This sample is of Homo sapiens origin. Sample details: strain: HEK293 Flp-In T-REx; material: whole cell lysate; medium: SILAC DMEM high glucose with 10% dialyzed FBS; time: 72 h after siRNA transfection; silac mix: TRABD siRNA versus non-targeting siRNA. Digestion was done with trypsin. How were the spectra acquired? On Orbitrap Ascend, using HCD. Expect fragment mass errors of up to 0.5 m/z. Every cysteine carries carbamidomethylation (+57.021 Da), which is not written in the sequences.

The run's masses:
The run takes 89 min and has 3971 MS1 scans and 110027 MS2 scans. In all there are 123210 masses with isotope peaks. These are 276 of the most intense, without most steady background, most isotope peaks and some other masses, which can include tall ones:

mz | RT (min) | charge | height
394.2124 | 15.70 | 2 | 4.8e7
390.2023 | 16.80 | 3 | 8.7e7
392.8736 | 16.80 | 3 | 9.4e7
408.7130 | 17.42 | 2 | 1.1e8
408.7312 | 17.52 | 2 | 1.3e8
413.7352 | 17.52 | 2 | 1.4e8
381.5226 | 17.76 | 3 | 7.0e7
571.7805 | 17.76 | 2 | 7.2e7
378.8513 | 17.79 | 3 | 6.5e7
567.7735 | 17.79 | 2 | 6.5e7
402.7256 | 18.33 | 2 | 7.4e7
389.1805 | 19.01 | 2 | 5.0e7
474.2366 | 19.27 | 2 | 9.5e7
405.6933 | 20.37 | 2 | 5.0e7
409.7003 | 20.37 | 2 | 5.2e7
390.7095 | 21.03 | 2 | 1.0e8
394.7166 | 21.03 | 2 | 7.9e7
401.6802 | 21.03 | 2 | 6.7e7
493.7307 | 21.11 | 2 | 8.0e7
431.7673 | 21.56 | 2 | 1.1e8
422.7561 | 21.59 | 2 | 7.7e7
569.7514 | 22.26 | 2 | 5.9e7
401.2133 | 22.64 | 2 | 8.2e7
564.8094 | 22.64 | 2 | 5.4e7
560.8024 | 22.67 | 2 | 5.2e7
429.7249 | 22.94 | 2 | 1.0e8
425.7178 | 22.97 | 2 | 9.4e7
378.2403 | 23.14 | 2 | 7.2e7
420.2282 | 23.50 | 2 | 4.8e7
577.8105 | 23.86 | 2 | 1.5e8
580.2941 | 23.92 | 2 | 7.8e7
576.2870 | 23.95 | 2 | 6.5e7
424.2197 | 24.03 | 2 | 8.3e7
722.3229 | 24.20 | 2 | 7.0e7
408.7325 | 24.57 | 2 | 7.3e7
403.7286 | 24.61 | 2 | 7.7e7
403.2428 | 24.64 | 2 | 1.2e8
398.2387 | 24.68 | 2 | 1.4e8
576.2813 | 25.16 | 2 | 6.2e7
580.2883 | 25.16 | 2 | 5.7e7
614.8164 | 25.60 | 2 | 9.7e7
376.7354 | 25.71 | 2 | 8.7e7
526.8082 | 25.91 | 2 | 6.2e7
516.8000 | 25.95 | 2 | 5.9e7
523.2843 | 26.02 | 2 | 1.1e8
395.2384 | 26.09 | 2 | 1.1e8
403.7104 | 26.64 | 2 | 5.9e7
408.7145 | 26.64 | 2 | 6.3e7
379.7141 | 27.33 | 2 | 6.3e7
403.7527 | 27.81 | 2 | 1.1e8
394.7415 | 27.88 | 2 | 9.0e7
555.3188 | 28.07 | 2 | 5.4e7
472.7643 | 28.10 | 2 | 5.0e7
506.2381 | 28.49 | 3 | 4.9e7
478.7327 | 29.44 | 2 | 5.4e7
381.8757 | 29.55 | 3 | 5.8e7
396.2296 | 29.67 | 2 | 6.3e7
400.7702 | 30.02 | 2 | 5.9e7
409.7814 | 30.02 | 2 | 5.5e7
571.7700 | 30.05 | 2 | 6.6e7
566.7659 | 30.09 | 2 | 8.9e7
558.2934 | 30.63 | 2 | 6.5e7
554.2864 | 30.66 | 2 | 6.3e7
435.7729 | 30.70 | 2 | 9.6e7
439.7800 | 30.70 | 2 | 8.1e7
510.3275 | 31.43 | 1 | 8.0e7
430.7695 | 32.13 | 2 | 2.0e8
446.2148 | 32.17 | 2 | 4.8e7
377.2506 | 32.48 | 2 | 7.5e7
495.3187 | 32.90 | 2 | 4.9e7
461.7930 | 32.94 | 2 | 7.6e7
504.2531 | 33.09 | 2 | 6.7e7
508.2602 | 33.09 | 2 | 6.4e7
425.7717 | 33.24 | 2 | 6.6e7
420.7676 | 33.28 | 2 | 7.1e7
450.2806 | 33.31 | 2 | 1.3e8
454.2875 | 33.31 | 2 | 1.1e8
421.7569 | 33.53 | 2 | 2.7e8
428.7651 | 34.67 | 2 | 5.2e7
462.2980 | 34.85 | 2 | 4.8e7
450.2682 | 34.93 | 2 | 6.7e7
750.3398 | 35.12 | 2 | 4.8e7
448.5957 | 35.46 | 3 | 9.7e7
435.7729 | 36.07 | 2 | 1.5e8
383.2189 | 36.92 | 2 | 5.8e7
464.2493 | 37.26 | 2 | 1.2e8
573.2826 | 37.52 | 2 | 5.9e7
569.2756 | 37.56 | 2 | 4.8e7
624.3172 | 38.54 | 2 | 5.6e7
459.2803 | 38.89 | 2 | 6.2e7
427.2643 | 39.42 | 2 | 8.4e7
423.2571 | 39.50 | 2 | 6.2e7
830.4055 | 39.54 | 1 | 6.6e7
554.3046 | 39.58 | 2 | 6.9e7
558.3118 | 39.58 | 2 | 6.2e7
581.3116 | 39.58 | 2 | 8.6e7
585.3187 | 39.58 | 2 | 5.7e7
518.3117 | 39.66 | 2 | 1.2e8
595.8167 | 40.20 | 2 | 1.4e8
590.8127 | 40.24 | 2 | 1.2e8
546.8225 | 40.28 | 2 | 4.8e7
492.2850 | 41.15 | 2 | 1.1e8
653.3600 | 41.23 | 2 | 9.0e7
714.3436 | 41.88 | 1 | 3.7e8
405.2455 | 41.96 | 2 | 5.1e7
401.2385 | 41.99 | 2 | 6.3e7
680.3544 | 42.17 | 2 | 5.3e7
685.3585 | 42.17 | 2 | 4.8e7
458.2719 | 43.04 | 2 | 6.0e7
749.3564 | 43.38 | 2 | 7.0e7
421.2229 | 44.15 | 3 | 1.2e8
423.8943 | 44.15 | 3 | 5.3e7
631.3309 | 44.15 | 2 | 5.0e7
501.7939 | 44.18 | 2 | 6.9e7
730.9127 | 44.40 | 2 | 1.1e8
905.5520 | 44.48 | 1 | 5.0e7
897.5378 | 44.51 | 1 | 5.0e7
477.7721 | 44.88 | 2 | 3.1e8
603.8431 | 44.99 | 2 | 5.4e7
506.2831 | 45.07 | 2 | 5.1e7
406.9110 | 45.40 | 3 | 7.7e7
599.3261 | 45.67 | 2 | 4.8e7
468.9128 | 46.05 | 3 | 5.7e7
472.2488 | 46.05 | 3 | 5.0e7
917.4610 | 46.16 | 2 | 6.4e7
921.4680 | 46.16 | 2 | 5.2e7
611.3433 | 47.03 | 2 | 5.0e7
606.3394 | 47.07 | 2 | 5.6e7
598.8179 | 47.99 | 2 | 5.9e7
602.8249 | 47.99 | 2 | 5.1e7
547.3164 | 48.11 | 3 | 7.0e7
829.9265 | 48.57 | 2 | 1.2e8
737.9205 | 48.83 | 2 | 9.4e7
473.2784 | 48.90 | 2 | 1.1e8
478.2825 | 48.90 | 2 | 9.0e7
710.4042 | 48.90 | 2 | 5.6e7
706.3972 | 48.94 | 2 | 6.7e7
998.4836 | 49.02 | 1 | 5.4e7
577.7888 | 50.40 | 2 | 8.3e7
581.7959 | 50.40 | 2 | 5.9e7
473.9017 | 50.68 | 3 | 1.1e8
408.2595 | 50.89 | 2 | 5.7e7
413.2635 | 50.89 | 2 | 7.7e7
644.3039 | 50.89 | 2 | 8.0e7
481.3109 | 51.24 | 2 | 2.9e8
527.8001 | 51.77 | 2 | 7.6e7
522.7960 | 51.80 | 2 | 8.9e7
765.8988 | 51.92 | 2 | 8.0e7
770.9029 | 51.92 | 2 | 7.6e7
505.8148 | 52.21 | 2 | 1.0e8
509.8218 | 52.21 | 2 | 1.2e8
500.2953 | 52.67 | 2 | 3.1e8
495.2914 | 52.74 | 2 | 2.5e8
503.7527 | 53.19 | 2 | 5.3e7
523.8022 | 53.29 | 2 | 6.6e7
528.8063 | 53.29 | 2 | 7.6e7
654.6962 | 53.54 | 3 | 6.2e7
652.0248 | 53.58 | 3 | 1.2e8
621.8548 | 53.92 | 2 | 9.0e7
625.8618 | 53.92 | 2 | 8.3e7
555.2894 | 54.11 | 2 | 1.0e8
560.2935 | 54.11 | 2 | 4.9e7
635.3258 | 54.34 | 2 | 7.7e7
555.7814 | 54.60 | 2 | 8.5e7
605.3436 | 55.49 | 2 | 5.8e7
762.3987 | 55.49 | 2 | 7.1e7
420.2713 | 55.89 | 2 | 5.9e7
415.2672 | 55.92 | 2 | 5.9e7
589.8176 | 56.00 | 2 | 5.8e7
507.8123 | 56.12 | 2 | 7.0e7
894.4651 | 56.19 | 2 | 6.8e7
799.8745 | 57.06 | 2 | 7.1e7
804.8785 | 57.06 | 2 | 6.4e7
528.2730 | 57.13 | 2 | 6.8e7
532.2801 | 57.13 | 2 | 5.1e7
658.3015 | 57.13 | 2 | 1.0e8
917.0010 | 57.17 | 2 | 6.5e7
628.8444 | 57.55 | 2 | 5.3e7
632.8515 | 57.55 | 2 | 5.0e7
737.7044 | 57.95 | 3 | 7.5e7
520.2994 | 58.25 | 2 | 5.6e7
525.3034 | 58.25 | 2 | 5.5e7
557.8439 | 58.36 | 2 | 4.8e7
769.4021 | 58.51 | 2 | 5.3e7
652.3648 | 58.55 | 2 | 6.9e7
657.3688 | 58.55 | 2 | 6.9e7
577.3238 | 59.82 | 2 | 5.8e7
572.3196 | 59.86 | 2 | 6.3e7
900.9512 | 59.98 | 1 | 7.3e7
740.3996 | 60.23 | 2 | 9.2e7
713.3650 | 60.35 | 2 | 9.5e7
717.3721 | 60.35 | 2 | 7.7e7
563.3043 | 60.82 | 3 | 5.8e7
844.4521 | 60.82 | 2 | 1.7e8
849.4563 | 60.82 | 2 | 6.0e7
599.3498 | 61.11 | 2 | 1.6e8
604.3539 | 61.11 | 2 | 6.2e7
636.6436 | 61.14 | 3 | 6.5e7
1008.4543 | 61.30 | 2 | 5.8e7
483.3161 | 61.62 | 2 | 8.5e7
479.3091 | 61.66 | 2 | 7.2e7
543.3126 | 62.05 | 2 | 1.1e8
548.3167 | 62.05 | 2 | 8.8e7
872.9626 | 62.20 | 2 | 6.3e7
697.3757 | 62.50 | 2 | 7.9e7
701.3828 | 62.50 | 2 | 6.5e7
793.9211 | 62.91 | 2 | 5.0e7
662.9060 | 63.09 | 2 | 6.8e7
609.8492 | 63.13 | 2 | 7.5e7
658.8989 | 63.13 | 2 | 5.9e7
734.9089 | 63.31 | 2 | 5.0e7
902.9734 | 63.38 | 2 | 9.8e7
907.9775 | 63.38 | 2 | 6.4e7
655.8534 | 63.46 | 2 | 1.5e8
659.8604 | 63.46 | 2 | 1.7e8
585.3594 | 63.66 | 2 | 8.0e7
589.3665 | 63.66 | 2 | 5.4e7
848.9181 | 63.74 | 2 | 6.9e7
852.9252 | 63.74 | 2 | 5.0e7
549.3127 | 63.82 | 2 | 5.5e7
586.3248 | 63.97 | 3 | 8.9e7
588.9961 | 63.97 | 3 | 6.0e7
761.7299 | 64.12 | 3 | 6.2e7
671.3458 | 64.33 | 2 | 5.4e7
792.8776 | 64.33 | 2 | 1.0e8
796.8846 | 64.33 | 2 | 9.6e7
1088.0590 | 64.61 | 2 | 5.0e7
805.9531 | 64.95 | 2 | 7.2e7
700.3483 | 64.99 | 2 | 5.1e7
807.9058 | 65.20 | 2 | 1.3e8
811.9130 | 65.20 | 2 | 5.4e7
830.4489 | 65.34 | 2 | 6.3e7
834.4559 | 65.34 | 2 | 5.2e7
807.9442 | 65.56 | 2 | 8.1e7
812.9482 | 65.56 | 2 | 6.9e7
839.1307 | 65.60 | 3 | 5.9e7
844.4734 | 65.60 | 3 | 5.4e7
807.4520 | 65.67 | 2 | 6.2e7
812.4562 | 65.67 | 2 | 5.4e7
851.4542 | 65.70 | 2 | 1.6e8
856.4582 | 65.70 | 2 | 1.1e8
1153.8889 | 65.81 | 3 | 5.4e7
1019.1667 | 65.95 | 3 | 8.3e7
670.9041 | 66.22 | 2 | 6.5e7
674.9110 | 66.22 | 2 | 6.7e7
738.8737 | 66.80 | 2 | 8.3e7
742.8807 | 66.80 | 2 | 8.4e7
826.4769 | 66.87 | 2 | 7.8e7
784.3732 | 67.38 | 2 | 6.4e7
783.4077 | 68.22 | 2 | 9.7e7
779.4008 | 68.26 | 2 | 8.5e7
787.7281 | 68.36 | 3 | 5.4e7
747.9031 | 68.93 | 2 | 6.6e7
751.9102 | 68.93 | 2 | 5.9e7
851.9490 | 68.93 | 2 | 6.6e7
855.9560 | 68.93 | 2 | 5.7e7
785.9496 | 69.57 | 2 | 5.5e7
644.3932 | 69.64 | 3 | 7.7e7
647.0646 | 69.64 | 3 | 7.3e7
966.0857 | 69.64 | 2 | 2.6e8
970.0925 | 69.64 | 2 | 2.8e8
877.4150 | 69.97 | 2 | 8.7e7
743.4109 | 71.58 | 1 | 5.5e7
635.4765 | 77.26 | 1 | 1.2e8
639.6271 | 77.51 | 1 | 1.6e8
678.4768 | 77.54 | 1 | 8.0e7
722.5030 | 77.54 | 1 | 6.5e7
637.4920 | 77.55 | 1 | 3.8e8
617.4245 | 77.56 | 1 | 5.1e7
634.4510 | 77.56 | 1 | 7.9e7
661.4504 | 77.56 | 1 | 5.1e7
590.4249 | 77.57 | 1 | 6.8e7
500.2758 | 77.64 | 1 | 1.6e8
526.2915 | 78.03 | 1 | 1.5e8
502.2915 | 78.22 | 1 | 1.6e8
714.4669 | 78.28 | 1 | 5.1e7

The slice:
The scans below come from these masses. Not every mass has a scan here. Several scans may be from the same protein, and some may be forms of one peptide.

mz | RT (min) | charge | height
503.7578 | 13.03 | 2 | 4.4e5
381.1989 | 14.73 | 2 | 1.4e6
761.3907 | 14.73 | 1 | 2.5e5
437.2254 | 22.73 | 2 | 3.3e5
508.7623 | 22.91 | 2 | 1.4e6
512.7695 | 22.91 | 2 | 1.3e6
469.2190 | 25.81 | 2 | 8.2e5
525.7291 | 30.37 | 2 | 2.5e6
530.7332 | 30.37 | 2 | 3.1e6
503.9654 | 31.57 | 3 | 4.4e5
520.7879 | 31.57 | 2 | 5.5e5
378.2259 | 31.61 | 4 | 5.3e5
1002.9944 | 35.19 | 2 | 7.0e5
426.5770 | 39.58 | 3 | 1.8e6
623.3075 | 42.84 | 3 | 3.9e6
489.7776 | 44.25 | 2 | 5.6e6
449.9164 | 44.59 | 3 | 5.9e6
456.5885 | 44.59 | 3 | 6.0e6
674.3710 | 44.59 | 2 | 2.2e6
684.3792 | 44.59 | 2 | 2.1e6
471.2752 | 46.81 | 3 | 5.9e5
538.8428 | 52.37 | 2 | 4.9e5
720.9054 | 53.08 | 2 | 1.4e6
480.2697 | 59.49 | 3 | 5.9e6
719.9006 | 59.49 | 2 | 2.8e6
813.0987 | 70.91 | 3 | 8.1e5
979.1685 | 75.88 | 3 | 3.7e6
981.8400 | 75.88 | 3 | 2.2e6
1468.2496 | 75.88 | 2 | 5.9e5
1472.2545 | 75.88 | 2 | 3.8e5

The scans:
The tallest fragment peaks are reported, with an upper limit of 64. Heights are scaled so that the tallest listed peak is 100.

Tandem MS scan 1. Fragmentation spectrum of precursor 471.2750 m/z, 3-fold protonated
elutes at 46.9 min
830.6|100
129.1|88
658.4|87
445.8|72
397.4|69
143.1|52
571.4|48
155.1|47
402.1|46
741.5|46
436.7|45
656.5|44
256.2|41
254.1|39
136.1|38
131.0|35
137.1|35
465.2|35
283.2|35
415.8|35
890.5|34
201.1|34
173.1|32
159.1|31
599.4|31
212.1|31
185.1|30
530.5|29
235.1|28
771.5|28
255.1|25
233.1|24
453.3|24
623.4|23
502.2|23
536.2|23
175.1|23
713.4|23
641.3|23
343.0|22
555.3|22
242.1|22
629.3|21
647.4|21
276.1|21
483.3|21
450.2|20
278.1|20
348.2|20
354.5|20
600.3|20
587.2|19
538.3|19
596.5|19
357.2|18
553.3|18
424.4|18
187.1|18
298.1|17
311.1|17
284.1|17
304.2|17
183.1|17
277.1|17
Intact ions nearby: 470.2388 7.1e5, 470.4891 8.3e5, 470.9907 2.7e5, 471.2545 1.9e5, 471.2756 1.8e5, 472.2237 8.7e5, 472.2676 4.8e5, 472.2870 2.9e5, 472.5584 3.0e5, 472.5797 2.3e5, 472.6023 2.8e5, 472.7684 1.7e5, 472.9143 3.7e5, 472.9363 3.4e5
Peptide: SALGPGVPHIINTK(+8) (high)
What each peak is: 830.6 [y7] | 155.1 [y1] | 256.2 [y2] | 131.0 [a2] | 415.8 [y7 2+] | 159.1 [b2] | 629.3 [b13 2+] | 483.3 [y4 or b6] | 596.5 [y5]

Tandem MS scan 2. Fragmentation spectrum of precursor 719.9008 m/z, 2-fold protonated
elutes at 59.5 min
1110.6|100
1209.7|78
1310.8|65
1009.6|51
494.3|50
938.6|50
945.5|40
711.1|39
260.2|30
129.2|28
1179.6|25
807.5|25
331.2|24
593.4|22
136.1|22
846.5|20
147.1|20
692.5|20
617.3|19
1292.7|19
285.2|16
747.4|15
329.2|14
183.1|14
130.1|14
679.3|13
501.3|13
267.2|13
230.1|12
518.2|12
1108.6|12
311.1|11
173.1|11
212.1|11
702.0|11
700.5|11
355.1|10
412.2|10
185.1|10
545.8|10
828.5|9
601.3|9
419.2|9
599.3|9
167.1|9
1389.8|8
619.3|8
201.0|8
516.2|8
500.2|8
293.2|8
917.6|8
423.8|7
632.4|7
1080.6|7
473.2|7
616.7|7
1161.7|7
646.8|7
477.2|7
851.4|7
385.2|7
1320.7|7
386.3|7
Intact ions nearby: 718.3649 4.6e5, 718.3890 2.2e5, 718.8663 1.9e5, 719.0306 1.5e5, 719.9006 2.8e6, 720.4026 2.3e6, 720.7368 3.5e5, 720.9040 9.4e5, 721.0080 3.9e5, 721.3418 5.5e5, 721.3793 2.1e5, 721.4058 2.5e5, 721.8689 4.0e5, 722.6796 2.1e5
Peptide: KTVTAMDVVYALK (high)
What each peak is: 1110.6 [y10] | 1209.7 [y11] | 1310.8 [y12] | 1009.6 [y9] | 494.3 [y4] | 938.6 [y8] | 945.5 [b9] | 711.1 [p-H2O 2+] | 260.2 [y2] | 1179.6 [b11] | 807.5 [y7] | 331.2 [y3] | 593.4 [y5] | 136.1 [imm(Y)] | 846.5 [b8] | 147.1 [y1] | 692.5 [y6] | 1292.7 [b12] | 747.4 [b7] | 329.2 [b3] | 501.3 [b5] | 230.1 [b2] | 1108.6 [b10] | 311.1 [b3-H2O] | 212.1 [b2-H2O] | 412.2 [b4-H2O] | 828.5 [b8-H2O] | 917.6 [a9] | 423.8 [b8 2+] | 632.4 [b6] | 1080.6 [a10] | 1161.7 [b11-H2O] | 477.2 [y4-NH3]

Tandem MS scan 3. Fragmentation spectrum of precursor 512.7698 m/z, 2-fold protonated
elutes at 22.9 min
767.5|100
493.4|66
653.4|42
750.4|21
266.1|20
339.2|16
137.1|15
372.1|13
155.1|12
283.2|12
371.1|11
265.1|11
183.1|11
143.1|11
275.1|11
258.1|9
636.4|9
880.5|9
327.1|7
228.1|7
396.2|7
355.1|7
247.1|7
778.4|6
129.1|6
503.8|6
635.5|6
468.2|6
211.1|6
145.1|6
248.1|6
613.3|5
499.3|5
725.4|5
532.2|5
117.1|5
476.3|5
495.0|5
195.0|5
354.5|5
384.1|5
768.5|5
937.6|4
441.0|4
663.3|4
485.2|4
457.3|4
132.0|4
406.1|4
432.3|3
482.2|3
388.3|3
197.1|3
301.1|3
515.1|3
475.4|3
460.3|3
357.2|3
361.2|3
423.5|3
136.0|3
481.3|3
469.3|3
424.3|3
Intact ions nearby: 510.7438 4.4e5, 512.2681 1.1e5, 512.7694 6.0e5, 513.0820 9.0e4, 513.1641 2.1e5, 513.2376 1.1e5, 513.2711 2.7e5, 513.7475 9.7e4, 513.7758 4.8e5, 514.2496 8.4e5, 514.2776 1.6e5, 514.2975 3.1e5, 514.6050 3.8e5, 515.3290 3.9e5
Peptide: SGINCPIQK(+8) (high)
What each peak is: 767.5 [y6] | 493.4 [y4] | 653.4 [y5] | 750.4 [y6-NH3] | 266.1 [y2-NH3] | 137.1 [y1-H2O] | 372.1 [b4] | 155.1 [y1] | 283.2 [y2] | 265.1 [y2-H2O] | 258.1 [b3] | 880.5 [y7] | 327.1 [y5 2+] | 396.2 [y3] | 355.1 [b4-NH3] | 503.8 [p-H2O 2+] | 145.1 [b2] | 725.4 [b7-NH3] | 532.2 [b5] | 117.1 [a2] | 476.3 [y4-NH3] | 768.5 [y6 M+1] | 937.6 [y8] | 515.1 [b5-NH3]

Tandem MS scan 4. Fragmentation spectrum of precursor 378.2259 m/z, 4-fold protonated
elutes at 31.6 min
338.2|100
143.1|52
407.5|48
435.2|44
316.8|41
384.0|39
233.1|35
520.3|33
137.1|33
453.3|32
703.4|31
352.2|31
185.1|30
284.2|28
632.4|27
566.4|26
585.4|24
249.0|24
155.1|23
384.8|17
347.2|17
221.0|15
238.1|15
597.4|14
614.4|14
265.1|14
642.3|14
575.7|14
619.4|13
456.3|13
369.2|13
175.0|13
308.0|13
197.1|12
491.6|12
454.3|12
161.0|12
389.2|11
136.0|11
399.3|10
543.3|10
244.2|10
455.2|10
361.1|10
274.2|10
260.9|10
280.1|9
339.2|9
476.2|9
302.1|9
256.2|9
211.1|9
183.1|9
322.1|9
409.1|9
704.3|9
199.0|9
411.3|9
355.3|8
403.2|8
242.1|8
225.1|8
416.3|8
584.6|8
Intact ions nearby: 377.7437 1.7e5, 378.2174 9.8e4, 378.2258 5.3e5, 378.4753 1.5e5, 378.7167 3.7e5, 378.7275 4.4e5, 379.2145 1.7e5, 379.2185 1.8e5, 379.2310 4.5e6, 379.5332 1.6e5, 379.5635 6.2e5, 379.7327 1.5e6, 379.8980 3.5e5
Peptide: DNIQGITK(+8)PAIR(+10)R(+10) (high)
What each peak is: 435.2 [y7 2+] | 316.8 [y5 2+] | 520.3 [y9 2+] | 453.3 [b4-H2O] | 185.1 [y1] | 632.4 [y5] | 384.8 [y6 2+] | 614.4 [y5-H2O] | 454.3 [b4-H2O M+1] | 584.6 [y10 2+]

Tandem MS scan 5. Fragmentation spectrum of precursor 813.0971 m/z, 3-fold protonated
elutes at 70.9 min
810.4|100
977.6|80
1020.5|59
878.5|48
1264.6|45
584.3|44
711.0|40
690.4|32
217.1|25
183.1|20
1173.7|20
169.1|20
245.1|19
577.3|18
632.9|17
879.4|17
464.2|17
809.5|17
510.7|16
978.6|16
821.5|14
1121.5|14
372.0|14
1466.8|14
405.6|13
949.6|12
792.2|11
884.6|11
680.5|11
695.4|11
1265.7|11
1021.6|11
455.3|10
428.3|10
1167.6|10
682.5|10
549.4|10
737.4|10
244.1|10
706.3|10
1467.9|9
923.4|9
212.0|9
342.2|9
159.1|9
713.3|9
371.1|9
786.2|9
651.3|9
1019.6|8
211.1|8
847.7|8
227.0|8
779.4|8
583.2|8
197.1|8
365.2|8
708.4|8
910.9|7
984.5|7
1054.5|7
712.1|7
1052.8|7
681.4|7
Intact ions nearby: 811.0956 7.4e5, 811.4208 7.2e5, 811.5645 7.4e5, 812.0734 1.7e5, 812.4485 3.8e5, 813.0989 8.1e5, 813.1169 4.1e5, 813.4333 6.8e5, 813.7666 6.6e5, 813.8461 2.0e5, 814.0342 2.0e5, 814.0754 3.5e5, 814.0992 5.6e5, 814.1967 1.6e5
Peptide: AVVHGILMGVPVPFPIPEPDGCK(+8) (high)
What each peak is: 810.4 [y7] | 977.6 [b10] | 1020.5 [y9] | 878.5 [b9] | 1264.6 [y11] | 584.3 [y5] | 690.4 [b7] | 1173.7 [b12] | 577.3 [b6] | 632.9 [y11 2+] | 879.4 [b9 M+1] | 464.2 [b5] | 510.7 [y9 2+] | 978.6 [b10 M+1] | 821.5 [b8] | 405.6 [y7 2+] | 949.6 [a10] | 1265.7 [y11 M+1] | 1021.6 [y9 M+1] | 1167.6 [y10] | 682.5 [y12 2+] | 549.4 [a6] | 244.1 [y4 2+] | 923.4 [y8] | 713.3 [y6]

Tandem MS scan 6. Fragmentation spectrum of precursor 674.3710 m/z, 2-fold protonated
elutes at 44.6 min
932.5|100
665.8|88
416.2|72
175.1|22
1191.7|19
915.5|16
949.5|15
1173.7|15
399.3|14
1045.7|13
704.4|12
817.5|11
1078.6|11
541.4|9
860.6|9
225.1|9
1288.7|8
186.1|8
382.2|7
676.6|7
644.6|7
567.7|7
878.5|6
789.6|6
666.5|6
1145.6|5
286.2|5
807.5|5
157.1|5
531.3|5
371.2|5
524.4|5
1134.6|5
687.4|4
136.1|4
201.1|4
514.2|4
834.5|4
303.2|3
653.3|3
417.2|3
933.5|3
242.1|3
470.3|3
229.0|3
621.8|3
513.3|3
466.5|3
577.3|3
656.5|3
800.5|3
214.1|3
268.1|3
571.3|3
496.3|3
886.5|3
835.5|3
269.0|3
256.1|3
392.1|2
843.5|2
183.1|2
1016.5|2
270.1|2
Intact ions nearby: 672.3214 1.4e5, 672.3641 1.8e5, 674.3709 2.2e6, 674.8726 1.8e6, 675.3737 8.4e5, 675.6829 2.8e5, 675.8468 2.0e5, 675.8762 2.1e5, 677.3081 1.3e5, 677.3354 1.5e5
Peptide: RLEAAYLDLQR (high)
What each peak is: 932.5 [b8] | 665.8 [p-H2O 2+] | 416.2 [y3] | 175.1 [y1] | 1191.7 [y10] | 915.5 [b8-NH3] | 949.5 [y8] | 1173.7 [b10] | 399.3 [b3] | 1045.7 [b9] | 704.4 [b6] | 817.5 [b7] | 1078.6 [y9] | 541.4 [b5] | 860.6 [y7-H2O] | 382.2 [b3-NH3] | 878.5 [y7] | 286.2 [y2-NH3] | 807.5 [y6] | 157.1 [y1-H2O] | 531.3 [y4] | 371.2 [a3] | 524.4 [b5-NH3] | 687.4 [b6-NH3] | 136.1 [imm(Y)] | 303.2 [y2] | 417.2 [y3 M+1] | 933.5 [b8 M+1] | 470.3 [b4] | 800.5 [b7-NH3]

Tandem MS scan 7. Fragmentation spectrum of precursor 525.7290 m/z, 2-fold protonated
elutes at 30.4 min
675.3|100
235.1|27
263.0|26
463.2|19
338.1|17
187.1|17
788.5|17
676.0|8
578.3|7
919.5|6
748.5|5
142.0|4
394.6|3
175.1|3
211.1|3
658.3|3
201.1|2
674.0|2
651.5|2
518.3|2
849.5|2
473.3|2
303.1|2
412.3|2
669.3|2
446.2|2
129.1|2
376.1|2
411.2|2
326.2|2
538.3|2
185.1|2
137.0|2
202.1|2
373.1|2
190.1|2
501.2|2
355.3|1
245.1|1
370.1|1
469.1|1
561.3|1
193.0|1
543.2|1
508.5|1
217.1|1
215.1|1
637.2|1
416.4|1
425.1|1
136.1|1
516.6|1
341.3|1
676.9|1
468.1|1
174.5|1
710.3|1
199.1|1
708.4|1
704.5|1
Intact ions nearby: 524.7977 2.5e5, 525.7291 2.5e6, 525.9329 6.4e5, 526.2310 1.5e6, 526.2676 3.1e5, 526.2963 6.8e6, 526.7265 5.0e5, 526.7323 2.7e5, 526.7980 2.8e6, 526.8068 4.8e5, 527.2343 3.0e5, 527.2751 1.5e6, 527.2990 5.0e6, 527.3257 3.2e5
Peptide: MMIPDCQR (high)
What each peak is: 675.3 [y5] | 235.1 [a2] | 263.0 [b2] | 463.2 [y3] | 338.1 [y5 2+] | 788.5 [y6] | 578.3 [y4] | 919.5 [y7] | 748.5 [b6] | 394.6 [y6 2+] | 175.1 [y1] | 658.3 [y5-NH3]

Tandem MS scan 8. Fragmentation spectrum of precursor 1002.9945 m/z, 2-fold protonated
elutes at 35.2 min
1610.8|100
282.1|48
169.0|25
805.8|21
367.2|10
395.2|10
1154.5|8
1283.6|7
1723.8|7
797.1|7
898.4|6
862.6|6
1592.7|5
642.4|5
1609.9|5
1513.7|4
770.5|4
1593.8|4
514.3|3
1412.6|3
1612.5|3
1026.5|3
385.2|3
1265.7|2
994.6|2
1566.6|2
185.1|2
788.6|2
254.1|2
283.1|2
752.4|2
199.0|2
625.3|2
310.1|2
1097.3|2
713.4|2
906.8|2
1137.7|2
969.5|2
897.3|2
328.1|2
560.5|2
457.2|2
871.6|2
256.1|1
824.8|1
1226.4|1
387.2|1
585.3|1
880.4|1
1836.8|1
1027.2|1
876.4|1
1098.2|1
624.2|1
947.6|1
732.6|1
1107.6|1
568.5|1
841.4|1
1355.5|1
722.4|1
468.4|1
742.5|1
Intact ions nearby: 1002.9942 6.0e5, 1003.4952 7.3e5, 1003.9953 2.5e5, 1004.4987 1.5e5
Peptide: none found

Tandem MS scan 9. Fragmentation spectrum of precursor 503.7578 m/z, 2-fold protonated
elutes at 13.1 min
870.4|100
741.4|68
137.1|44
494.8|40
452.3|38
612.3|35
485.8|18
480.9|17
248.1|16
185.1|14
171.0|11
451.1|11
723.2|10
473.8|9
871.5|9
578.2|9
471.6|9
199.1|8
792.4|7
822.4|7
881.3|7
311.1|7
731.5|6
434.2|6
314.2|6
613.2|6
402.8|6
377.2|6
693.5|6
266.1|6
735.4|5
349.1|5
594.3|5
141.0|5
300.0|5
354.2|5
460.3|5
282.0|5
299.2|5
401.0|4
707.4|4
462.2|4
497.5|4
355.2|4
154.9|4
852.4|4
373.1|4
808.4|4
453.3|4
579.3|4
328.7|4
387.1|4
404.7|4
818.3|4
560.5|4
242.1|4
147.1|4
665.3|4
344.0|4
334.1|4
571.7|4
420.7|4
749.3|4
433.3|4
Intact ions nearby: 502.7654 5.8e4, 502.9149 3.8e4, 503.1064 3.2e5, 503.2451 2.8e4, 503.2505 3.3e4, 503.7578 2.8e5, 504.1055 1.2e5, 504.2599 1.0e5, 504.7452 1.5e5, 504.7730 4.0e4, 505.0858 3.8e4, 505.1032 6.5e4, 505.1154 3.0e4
Peptide: K(+8)EECPAVR(+10) (high)
What each peak is: 870.4 [y7] | 741.4 [y6] | 494.8 [p-H2O 2+] | 452.3 [y4] | 612.3 [y5] | 248.1 [b2-H2O] | 185.1 [y1] | 723.2 [b6] | 871.5 [y7 M+1] | 822.4 [b7] | 613.2 [y5 M+1] | 377.2 [b3-H2O] | 266.1 [b2] | 594.3 [y5-H2O] | 852.4 [y7-H2O] | 453.3 [y4 M+1]

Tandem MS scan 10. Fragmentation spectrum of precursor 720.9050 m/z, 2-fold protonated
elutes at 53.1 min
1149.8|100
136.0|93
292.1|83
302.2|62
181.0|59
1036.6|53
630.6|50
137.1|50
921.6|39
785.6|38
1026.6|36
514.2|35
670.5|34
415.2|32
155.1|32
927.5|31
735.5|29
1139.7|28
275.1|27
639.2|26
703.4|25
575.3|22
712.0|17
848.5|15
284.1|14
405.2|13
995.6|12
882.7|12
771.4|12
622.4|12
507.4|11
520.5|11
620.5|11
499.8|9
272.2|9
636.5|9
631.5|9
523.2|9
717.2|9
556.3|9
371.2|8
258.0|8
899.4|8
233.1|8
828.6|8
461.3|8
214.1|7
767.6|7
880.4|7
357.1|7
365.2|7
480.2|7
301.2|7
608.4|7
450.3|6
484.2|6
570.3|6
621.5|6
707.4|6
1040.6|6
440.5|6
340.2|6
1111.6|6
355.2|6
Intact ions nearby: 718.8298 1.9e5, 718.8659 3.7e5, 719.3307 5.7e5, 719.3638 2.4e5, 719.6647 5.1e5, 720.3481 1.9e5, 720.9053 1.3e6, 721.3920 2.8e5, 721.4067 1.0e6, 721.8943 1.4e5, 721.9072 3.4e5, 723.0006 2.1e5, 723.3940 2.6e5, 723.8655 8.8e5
Peptide: YQLDK(+8)DGVVLFK(+8) (high)
What each peak is: 1149.8 [y10] | 292.1 [b2] | 302.2 [y2] | 1036.6 [y9] | 921.6 [y8] | 785.6 [y7] | 1026.6 [b9] | 514.2 [y4 or b9 2+] | 670.5 [y6] | 415.2 [y3] | 155.1 [y1] | 927.5 [b8] | 1139.7 [b10] | 275.1 [b2-NH3] | 575.3 [y10 2+] | 712.0 [p-H2O 2+] | 284.1 [y2-H2O] | 405.2 [b3] | 771.4 [b6] | 828.6 [b7] | 461.3 [y8 2+] | 767.6 [y7-H2O] | 570.3 [b10 2+] | 1111.6 [a10]

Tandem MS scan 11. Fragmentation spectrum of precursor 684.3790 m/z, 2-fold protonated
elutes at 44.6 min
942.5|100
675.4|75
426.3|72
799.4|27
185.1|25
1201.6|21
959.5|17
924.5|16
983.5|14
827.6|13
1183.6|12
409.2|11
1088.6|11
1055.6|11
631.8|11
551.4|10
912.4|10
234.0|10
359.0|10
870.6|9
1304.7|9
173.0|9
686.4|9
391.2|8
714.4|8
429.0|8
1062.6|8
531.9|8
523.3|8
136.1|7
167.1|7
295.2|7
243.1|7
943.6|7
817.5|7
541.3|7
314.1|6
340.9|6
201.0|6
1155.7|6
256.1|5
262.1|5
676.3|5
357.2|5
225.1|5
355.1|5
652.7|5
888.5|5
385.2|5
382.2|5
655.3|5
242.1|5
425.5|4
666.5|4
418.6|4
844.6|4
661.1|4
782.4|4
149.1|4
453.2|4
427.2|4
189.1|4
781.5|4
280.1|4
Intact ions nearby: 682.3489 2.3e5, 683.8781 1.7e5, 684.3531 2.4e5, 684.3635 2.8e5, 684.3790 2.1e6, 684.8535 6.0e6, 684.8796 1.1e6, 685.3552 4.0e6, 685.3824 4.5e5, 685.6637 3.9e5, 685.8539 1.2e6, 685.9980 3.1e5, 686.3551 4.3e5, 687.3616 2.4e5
Peptide: R(+10)LEAAYLDLQR(+10) (high)
What each peak is: 942.5 [b8] | 675.4 [p-H2O 2+] | 426.3 [y3] | 799.4 [y6-H2O or a7] | 185.1 [y1] | 1201.6 [y10] | 959.5 [y8] | 924.5 [b8-H2O] | 827.6 [b7] | 1183.6 [b10] | 409.2 [b3 or y6 2+] | 1088.6 [y9] | 1055.6 [b9] | 551.4 [b5] | 870.6 [y7-H2O] | 686.4 [a6] | 391.2 [b3-H2O] | 714.4 [b6] | 136.1 [imm(Y)] | 167.1 [y1-H2O] | 295.2 [y2-H2O] | 943.6 [b8 M+1] | 817.5 [y6] | 541.3 [y4] | 1155.7 [a10] | 262.1 [b2-H2O] | 888.5 [y7] | 427.2 [y3 M+1] | 280.1 [b2]

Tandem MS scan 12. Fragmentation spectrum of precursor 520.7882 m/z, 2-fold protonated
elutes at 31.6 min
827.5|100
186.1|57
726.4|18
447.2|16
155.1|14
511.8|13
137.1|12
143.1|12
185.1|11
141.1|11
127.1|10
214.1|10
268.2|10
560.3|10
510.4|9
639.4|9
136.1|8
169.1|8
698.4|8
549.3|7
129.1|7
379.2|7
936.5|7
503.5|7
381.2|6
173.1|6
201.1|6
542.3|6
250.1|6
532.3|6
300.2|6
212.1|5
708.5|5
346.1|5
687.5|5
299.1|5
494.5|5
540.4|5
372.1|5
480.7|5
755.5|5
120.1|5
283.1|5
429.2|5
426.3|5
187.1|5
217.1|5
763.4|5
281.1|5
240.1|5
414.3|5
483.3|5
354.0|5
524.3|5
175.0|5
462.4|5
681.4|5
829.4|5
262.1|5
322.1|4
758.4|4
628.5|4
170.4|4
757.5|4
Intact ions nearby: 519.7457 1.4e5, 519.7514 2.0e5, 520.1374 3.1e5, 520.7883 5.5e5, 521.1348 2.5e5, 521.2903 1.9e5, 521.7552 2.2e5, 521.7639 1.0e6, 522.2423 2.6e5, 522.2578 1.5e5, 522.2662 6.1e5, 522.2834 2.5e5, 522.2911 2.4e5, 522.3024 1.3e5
Peptide: NVTSEEILK(+8) (high)
What each peak is: 827.5 [y7] | 186.1 [a2] | 726.4 [y6] | 155.1 [y1] | 511.8 [p-H2O 2+] | 137.1 [y1-H2O] | 214.1 [b2] | 268.2 [y2] | 510.4 [y4] | 639.4 [y5] | 381.2 [y3] | 708.5 [y6-H2O]

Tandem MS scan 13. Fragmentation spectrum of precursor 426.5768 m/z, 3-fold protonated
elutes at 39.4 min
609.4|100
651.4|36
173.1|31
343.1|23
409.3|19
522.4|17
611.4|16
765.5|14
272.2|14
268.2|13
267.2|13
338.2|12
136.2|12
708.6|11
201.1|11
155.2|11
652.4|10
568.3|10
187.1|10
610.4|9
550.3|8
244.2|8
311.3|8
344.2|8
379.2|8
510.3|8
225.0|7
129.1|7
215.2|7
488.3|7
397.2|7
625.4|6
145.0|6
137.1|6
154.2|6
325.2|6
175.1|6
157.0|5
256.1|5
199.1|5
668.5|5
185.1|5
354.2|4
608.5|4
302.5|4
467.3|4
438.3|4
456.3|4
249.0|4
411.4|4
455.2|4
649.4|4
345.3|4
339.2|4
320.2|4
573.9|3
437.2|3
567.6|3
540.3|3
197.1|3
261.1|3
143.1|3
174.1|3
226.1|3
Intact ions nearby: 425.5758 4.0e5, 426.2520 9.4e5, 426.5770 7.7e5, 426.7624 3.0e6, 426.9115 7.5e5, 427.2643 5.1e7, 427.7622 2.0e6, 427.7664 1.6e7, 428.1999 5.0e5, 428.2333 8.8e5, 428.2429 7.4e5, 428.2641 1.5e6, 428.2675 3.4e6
Peptide: LSHETVTIELK(+8) (high)
What each peak is: 173.1 [a2] | 611.4 [y5] | 268.2 [y2] | 338.2 [b3] | 201.1 [b2] | 155.2 [y1] | 568.3 [b5] | 550.3 [b5-H2O] | 510.3 [y4] | 467.3 [b4] | 320.2 [b3-H2O]

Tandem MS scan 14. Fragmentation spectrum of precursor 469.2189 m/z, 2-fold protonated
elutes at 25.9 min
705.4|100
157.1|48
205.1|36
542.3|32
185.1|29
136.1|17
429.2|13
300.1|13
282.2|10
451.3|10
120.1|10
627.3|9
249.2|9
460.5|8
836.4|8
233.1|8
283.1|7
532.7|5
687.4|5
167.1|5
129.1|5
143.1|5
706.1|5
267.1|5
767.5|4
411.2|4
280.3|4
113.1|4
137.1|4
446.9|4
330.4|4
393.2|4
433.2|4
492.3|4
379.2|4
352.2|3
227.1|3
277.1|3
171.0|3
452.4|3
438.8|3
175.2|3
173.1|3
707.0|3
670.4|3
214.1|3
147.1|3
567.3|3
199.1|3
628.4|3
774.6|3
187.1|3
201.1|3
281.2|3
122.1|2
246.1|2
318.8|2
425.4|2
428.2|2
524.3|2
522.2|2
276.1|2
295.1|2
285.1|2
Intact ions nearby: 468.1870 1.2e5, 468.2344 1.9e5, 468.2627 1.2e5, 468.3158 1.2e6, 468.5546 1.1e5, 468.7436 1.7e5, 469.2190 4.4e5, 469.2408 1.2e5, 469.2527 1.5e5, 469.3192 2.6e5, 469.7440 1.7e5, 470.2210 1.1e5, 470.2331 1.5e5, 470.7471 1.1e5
Peptide: TMYLEDR(+10) (high)
What each peak is: 705.4 [y5] | 205.1 [a2] | 542.3 [y4] | 185.1 [y1] | 136.1 [imm(Y)] | 429.2 [y3] | 300.1 [y2] | 282.2 [y2-H2O] | 460.5 [p-H2O 2+] | 836.4 [y6] | 233.1 [b2] | 687.4 [y5-H2O] | 167.1 [y1-H2O] | 411.2 [y3-H2O] | 524.3 [y4-H2O]

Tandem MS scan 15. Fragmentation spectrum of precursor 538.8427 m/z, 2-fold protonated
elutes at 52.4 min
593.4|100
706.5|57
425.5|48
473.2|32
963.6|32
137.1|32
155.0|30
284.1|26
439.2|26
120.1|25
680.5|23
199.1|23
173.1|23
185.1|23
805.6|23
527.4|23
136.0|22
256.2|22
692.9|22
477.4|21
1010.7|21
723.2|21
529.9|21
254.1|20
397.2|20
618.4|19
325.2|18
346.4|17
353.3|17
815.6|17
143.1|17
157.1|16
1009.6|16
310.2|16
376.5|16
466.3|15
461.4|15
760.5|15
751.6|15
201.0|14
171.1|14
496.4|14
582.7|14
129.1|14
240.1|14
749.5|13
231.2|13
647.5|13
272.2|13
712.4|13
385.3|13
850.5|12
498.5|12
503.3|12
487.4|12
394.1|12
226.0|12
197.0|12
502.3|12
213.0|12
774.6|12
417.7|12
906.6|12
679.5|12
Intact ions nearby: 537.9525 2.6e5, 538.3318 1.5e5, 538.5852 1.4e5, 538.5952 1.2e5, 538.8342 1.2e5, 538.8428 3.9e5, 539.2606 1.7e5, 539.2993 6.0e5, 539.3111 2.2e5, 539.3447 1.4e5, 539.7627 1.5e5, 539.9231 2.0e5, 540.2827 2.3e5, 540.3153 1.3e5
Peptide: LGTVLPVIEK(+8) (high)
What each peak is: 593.4 [y5] | 706.5 [y6] | 963.6 [y9] | 137.1 [y1-H2O] | 155.0 [y1] | 284.1 [y2] | 680.5 [b7] | 805.6 [y7] | 529.9 [p-H2O 2+] | 254.1 [b3-H2O] | 397.2 [y3] | 353.3 [b4-H2O] | 143.1 [a2] | 466.3 [b5-H2O] | 171.1 [b2] | 496.4 [y4] | 272.2 [b3] | 906.6 [y8]

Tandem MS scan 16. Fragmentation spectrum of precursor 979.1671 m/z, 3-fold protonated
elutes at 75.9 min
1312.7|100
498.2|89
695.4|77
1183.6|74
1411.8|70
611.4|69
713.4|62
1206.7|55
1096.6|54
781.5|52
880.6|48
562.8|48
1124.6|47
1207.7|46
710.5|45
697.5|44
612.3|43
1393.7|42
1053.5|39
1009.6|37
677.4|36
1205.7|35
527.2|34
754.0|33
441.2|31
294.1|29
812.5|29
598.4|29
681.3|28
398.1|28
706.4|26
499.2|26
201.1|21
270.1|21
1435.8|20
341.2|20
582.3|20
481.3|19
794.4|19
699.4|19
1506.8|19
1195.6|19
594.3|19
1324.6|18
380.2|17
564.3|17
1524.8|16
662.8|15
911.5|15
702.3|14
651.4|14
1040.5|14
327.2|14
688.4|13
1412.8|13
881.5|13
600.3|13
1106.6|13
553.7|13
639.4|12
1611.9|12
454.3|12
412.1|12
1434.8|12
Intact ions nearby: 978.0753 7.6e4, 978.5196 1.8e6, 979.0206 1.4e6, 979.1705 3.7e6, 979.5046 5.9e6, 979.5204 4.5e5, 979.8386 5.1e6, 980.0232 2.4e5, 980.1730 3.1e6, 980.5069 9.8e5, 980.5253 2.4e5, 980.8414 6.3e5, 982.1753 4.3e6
Peptide: TGPAATTLPDGAAAESLVESSEVAVIGFFK (high)
What each peak is: 1312.7 [y12] | 498.2 [y4] | 695.4 [b8-H2O] | 1183.6 [y11] | 1411.8 [y13] | 611.4 [y5] | 713.4 [b8] | 1096.6 [y10] | 781.5 [y7] | 880.6 [y8] | 562.8 [b13 2+] | 1124.6 [b13] | 710.5 [y6] | 697.5 [b16-H2O 2+] | 1393.7 [b16-H2O or y13-H2O] | 1053.5 [b12] | 1009.6 [y9] | 754.0 [b17-H2O 2+] | 441.2 [y3] | 294.1 [y2] | 812.5 [b18 2+] | 598.4 [b14 2+] | 398.1 [b5] | 706.4 [b16 2+ or y13 2+] | 582.3 [b7-H2O] | 481.3 [b6-H2O or y4-NH3] | 1506.8 [y14-H2O or b17-H2O] | 1195.6 [b14] | 594.3 [y5-NH3] | 1324.6 [b15] | 380.2 [b5-H2O] | 1524.8 [b17 or y14] | 662.8 [b15 2+] | 911.5 [b20-H2O 2+] | 327.2 [b4] | 1412.8 [y13 M+1] | 881.5 [y8 M+1] | 600.3 [b7] | 1106.6 [b13-H2O] | 1611.9 [y15]

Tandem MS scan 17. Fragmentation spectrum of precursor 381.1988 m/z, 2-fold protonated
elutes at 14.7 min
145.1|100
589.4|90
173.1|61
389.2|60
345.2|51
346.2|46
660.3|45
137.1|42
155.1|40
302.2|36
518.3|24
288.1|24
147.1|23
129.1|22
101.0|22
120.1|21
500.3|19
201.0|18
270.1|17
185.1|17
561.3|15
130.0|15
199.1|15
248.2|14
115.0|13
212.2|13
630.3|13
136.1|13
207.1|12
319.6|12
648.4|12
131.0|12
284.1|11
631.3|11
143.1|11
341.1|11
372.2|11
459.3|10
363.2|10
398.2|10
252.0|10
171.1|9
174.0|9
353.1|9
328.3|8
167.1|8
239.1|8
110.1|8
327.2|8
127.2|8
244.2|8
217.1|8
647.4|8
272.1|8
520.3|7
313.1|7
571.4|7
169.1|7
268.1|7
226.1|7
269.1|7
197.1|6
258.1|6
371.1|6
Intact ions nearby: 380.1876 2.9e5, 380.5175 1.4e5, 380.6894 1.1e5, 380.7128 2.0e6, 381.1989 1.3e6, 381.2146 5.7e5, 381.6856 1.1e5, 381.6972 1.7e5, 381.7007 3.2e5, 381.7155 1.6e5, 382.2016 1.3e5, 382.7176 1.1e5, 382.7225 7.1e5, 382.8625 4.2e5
Peptide: TAAESFK(+8) (high)
What each peak is: 145.1 [a2] | 589.4 [y5] | 173.1 [b2] | 389.2 [y3] | 660.3 [y6] | 137.1 [y1-H2O] | 155.1 [y1] | 302.2 [y2] | 518.3 [y4] | 120.1 [imm(F)] | 500.3 [y4-H2O] | 244.2 [b3] | 571.4 [y5-H2O] | 226.1 [b3-H2O] | 371.1 [y3-H2O]

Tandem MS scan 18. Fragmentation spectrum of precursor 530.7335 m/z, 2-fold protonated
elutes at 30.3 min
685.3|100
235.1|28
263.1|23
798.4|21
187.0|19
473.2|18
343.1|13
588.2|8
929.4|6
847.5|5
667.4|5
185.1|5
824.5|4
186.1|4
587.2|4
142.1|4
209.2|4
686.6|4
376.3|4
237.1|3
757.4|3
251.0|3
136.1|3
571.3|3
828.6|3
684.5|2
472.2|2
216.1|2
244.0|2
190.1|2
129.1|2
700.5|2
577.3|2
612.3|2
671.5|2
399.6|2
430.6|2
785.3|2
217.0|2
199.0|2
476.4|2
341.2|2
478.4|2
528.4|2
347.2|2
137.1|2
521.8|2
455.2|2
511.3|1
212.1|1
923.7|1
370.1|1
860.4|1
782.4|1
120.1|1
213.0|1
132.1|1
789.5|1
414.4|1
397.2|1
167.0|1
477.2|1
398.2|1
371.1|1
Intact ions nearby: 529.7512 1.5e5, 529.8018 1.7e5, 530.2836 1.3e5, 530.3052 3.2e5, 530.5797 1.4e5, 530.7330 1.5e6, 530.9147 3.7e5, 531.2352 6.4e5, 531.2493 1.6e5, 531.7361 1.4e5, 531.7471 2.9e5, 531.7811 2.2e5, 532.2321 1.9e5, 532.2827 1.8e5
Compared with scan 7, this peptide measures about 10.01 Da heavier. The peaks in common include that scan's b2. Moved by the same mass, divided by the ion's charge: that scan's y1 to 185.1, y5 to 685.3, y5 2+ to 343.1, y6 to 798.4, y7 to 929.4.
Peptide: MMIPDCQR(+10) (high)
What each peak is: 685.3 [y5] | 235.1 [a2] | 263.1 [b2] | 798.4 [y6] | 473.2 [y3 or b4] | 343.1 [y5 2+] | 588.2 [y4 or b5] | 929.4 [y7] | 667.4 [y5-H2O] | 185.1 [y1] | 376.3 [b3]

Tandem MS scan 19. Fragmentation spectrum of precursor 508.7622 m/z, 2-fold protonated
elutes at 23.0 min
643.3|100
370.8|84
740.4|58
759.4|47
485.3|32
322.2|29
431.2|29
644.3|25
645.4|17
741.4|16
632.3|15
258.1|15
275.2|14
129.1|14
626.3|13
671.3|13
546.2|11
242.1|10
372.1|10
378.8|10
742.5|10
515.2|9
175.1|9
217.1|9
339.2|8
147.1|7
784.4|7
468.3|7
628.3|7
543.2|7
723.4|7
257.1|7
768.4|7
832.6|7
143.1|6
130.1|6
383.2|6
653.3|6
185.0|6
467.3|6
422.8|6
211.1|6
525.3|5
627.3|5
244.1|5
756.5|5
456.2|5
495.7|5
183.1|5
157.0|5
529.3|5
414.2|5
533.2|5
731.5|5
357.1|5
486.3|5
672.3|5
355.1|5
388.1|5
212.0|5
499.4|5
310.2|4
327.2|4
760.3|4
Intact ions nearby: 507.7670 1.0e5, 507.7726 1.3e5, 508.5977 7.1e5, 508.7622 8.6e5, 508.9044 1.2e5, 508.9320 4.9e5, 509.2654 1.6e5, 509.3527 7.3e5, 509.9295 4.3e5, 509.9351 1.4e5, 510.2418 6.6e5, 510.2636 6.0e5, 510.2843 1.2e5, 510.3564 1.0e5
Against scan 3, this peptide measures about 8.02 Da lighter. The peaks in common include scan 3's b3 and b4. Shifted by that mass: scan 3's y1 to 147.1, y2 to 275.2, y3 to 388.1, y4 to 485.3, y6 to 759.4.
Peptide: SGINCPIQK (high)
What each peak is: 759.4 [y6] | 485.3 [y4] | 258.1 [b3] | 275.2 [y2] | 129.1 [y1-H2O] | 372.1 [b4] | 515.2 [b5-NH3] | 147.1 [y1] | 468.3 [y4-NH3] | 628.3 [y5-NH3] | 257.1 [y2-H2O] | 467.3 [y4-H2O] | 486.3 [y4 M+1] | 355.1 [b4-NH3] | 388.1 [y3] | 760.3 [y6 M+1]

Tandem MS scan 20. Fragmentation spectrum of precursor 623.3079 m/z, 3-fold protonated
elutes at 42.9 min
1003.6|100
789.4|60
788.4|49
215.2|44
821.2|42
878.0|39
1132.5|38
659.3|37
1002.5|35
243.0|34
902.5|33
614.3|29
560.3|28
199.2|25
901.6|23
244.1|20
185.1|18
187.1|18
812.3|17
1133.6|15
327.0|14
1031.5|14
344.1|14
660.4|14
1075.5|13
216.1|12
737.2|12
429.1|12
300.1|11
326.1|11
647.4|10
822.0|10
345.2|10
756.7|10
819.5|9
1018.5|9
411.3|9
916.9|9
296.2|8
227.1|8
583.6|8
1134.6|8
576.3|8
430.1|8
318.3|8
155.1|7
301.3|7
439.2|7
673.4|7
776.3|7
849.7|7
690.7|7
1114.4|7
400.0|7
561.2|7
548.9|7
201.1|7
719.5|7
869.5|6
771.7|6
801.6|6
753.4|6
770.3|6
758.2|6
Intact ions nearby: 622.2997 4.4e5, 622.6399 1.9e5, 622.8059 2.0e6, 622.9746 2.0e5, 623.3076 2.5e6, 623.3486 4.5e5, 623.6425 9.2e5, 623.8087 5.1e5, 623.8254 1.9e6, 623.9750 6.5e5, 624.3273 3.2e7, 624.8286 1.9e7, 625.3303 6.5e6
Peptide: ILENEK(+8)DLEEAEEYK(+8) (high)
What each peak is: 821.2 [y13 2+] | 878.0 [y14 2+] | 199.2 [a2] | 812.3 [y13-H2O 2+] | 300.1 [y2-H2O or b5 2+] | 647.4 [y5] | 756.7 [y12 2+] | 1018.5 [y8] | 227.1 [b2] | 576.3 [y4] | 318.3 [y2] | 155.1 [y1] | 776.3 [y6] | 758.2 [y6-H2O]

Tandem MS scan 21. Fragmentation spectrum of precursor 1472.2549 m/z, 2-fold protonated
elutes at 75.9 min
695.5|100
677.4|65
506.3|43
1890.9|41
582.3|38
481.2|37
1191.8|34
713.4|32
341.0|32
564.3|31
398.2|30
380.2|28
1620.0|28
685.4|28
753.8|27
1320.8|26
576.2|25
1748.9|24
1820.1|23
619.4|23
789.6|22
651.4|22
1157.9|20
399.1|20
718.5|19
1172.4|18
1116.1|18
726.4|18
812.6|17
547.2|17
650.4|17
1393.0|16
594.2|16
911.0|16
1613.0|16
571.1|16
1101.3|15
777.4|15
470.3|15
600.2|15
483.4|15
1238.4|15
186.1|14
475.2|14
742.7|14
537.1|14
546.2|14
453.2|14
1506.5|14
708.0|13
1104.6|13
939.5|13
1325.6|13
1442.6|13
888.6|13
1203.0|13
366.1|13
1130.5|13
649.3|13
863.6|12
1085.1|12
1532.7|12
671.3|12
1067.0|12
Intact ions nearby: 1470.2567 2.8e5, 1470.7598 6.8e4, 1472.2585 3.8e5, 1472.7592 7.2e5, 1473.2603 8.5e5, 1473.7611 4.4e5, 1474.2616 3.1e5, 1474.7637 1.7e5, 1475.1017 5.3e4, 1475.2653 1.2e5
Against scan 16, this peptide measures about 8.02 Da heavier. The peaks in common include that scan's b5, b7 and b8. Moved by the same mass: scan 16's y4 to 506.3, y5 to 619.4, y6 to 718.5, y7 to 789.6, y8 to 888.6.
Peptide: TGPAATTLPDGAAAESLVESSEVAVIGFFK(+8) (high)
What each peak is: 695.5 [b8-H2O] | 506.3 [y4] | 1890.9 [y18] | 582.3 [b7-H2O] | 481.2 [b6-H2O] | 1191.8 [y11] | 713.4 [b8] | 398.2 [b5] | 380.2 [b5-H2O] | 1620.0 [y15] | 685.4 [a8] | 1320.8 [y12] | 1748.9 [y16] | 1820.1 [y17] | 619.4 [y5] | 789.6 [y7] | 718.5 [y6] | 1116.1 [y22 2+] | 600.2 [b7] | 1104.6 [y10] | 888.6 [y8]

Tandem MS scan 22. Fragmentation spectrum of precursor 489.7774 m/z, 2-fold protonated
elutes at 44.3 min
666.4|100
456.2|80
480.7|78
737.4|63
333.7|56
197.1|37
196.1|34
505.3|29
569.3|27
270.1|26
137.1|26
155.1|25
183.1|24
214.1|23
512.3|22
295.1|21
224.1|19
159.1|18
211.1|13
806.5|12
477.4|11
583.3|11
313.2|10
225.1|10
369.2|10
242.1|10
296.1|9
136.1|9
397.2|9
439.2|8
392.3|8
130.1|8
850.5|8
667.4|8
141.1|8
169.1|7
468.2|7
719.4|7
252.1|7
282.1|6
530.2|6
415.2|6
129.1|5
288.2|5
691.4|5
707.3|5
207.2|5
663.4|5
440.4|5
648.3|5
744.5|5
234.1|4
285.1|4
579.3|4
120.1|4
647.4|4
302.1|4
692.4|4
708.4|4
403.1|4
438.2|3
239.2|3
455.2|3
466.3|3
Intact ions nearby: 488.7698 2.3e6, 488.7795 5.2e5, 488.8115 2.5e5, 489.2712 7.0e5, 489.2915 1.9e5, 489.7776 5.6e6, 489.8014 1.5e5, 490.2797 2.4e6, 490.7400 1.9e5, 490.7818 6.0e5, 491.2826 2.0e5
Peptide: QLAPIWDK(+8) (high)
What each peak is: 666.4 [y5] | 456.2 [y3] | 480.7 [p-H2O 2+] | 737.4 [y6] | 333.7 [y5 2+] | 505.3 [b5-H2O] | 569.3 [y4] | 270.1 [y2] | 137.1 [y1-H2O] | 155.1 [y1] | 214.1 [a2] | 295.1 [b3-H2O] | 224.1 [b2-H2O] | 159.1 [imm(W)] | 806.5 [b7-H2O] | 313.2 [b3] | 369.2 [y6 2+] | 242.1 [b2] | 439.2 [y3-NH3] | 392.3 [b4-H2O] | 850.5 [y7] | 667.4 [y5 M+1] | 719.4 [y6-H2O] | 252.1 [y2-H2O] | 691.4 [b6-H2O] | 648.3 [y5-H2O] | 438.2 [y3-H2O]

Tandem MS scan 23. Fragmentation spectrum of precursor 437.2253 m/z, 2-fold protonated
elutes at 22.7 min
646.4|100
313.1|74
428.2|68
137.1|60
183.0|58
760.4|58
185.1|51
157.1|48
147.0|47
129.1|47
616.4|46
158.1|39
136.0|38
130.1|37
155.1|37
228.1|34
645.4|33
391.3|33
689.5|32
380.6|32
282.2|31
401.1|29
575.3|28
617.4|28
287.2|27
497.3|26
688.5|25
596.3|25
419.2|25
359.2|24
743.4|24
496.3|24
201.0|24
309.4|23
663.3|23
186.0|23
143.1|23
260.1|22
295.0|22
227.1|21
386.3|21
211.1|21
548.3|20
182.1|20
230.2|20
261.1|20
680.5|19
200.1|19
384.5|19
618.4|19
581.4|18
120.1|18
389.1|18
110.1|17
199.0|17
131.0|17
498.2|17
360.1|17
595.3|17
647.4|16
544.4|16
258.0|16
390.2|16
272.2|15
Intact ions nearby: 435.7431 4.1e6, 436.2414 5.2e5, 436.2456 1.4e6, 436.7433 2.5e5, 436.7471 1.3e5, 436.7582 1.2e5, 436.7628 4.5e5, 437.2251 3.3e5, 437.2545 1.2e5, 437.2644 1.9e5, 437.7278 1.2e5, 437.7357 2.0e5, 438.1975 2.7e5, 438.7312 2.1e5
Peptide: LNAFDQR(+10) (high)
What each peak is: 646.4 [y5] | 313.1 [y2] | 760.4 [y6] | 185.1 [y1] | 228.1 [b2] | 689.5 [b6] | 380.6 [y6 2+] | 575.3 [y4] | 743.4 [y6-NH3] | 211.1 [b2-NH3] | 200.1 [a2] | 120.1 [imm(F)] | 647.4 [y5 M+1]

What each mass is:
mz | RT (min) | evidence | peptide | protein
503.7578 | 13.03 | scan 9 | K(+8)EECPAVR(+10) | P4HB
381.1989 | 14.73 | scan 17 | TAAESFK(+8) | P4HB
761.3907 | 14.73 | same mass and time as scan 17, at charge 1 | TAAESFK(+8) | P4HB
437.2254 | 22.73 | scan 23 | LNAFDQR(+10) | UTP20
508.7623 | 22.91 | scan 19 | SGINCPIQK | NPC2
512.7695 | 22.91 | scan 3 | SGINCPIQK(+8) | NPC2
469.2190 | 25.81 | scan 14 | TMYLEDR(+10) | RAB6A (or a close relative)
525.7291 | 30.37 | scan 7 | MMIPDCQR | TBCA
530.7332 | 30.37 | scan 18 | MMIPDCQR(+10) | TBCA
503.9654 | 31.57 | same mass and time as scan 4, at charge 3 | DNIQGITK(+8)PAIR(+10)R(+10) | H4C1
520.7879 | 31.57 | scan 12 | NVTSEEILK(+8) | POLR1E
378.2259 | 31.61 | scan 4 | DNIQGITK(+8)PAIR(+10)R(+10) | H4C1
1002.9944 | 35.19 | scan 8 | unknown | -
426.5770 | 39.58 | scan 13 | LSHETVTIELK(+8) | SNRPD1
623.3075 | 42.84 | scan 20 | ILENEK(+8)DLEEAEEYK(+8) | TBCA
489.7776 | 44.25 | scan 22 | QLAPIWDK(+8) | P4HB
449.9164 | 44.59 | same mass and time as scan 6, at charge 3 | RLEAAYLDLQR | TBCA
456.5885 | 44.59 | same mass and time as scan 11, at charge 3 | R(+10)LEAAYLDLQR(+10) | TBCA
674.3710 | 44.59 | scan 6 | RLEAAYLDLQR | TBCA
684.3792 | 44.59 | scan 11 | R(+10)LEAAYLDLQR(+10) | TBCA
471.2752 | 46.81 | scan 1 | SALGPGVPHIINTK(+8) | POLR1E
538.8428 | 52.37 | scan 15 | LGTVLPVIEK(+8) | UTP20
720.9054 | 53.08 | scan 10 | YQLDK(+8)DGVVLFK(+8) | P4HB
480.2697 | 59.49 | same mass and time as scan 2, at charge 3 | KTVTAMDVVYALK | H4C1
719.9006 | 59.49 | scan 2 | KTVTAMDVVYALK | H4C1
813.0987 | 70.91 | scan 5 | AVVHGILMGVPVPFPIPEPDGCK(+8) | NPC2
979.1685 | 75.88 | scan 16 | TGPAATTLPDGAAAESLVESSEVAVIGFFK | P4HB
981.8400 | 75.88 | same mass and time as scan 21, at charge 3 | TGPAATTLPDGAAAESLVESSEVAVIGFFK(+8) | P4HB
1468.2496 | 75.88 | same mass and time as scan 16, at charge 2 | TGPAATTLPDGAAAESLVESSEVAVIGFFK | P4HB
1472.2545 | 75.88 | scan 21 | TGPAATTLPDGAAAESLVESSEVAVIGFFK(+8) | P4HB

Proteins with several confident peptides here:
- Scans 1 and 12: 2 peptides of DNA-directed RNA polymerase I subunit RPA49 (POLR1E, Q9GZS1). These scans cover residues 237-245 and 296-309 of its 419 residues.
- Scans 2 and 4: 2 peptides of Histone H4 (H4C1, P62805). These scans cover residues 25-37 and 80-92 of its 103 residues.
- Scans 3, 5 and 19: 2 peptides of NPC intracellular cholesterol transporter 2 (NPC2, P61916). These scans cover residues 72-103 of its 151 residues.
- Scans 6, 7, 11, 18 and 20: 3 peptides of Tubulin-specific chaperone A (TBCA, O75347). These scans cover residues 62-95 of its 108 residues.
- Scans 9, 10, 16, 17, 21 and 22: 5 peptides of Protein disulfide-isomerase (P4HB, P07237). These scans cover residues 133-162, 196-207, 277-283, 309-316 and 402-409 of its 508 residues.
- Scans 15 and 23: 2 peptides of Small subunit processome component 20 homolog (UTP20, O75691). These scans cover residues 1433-1439 and 2403-2412 of its 2785 residues.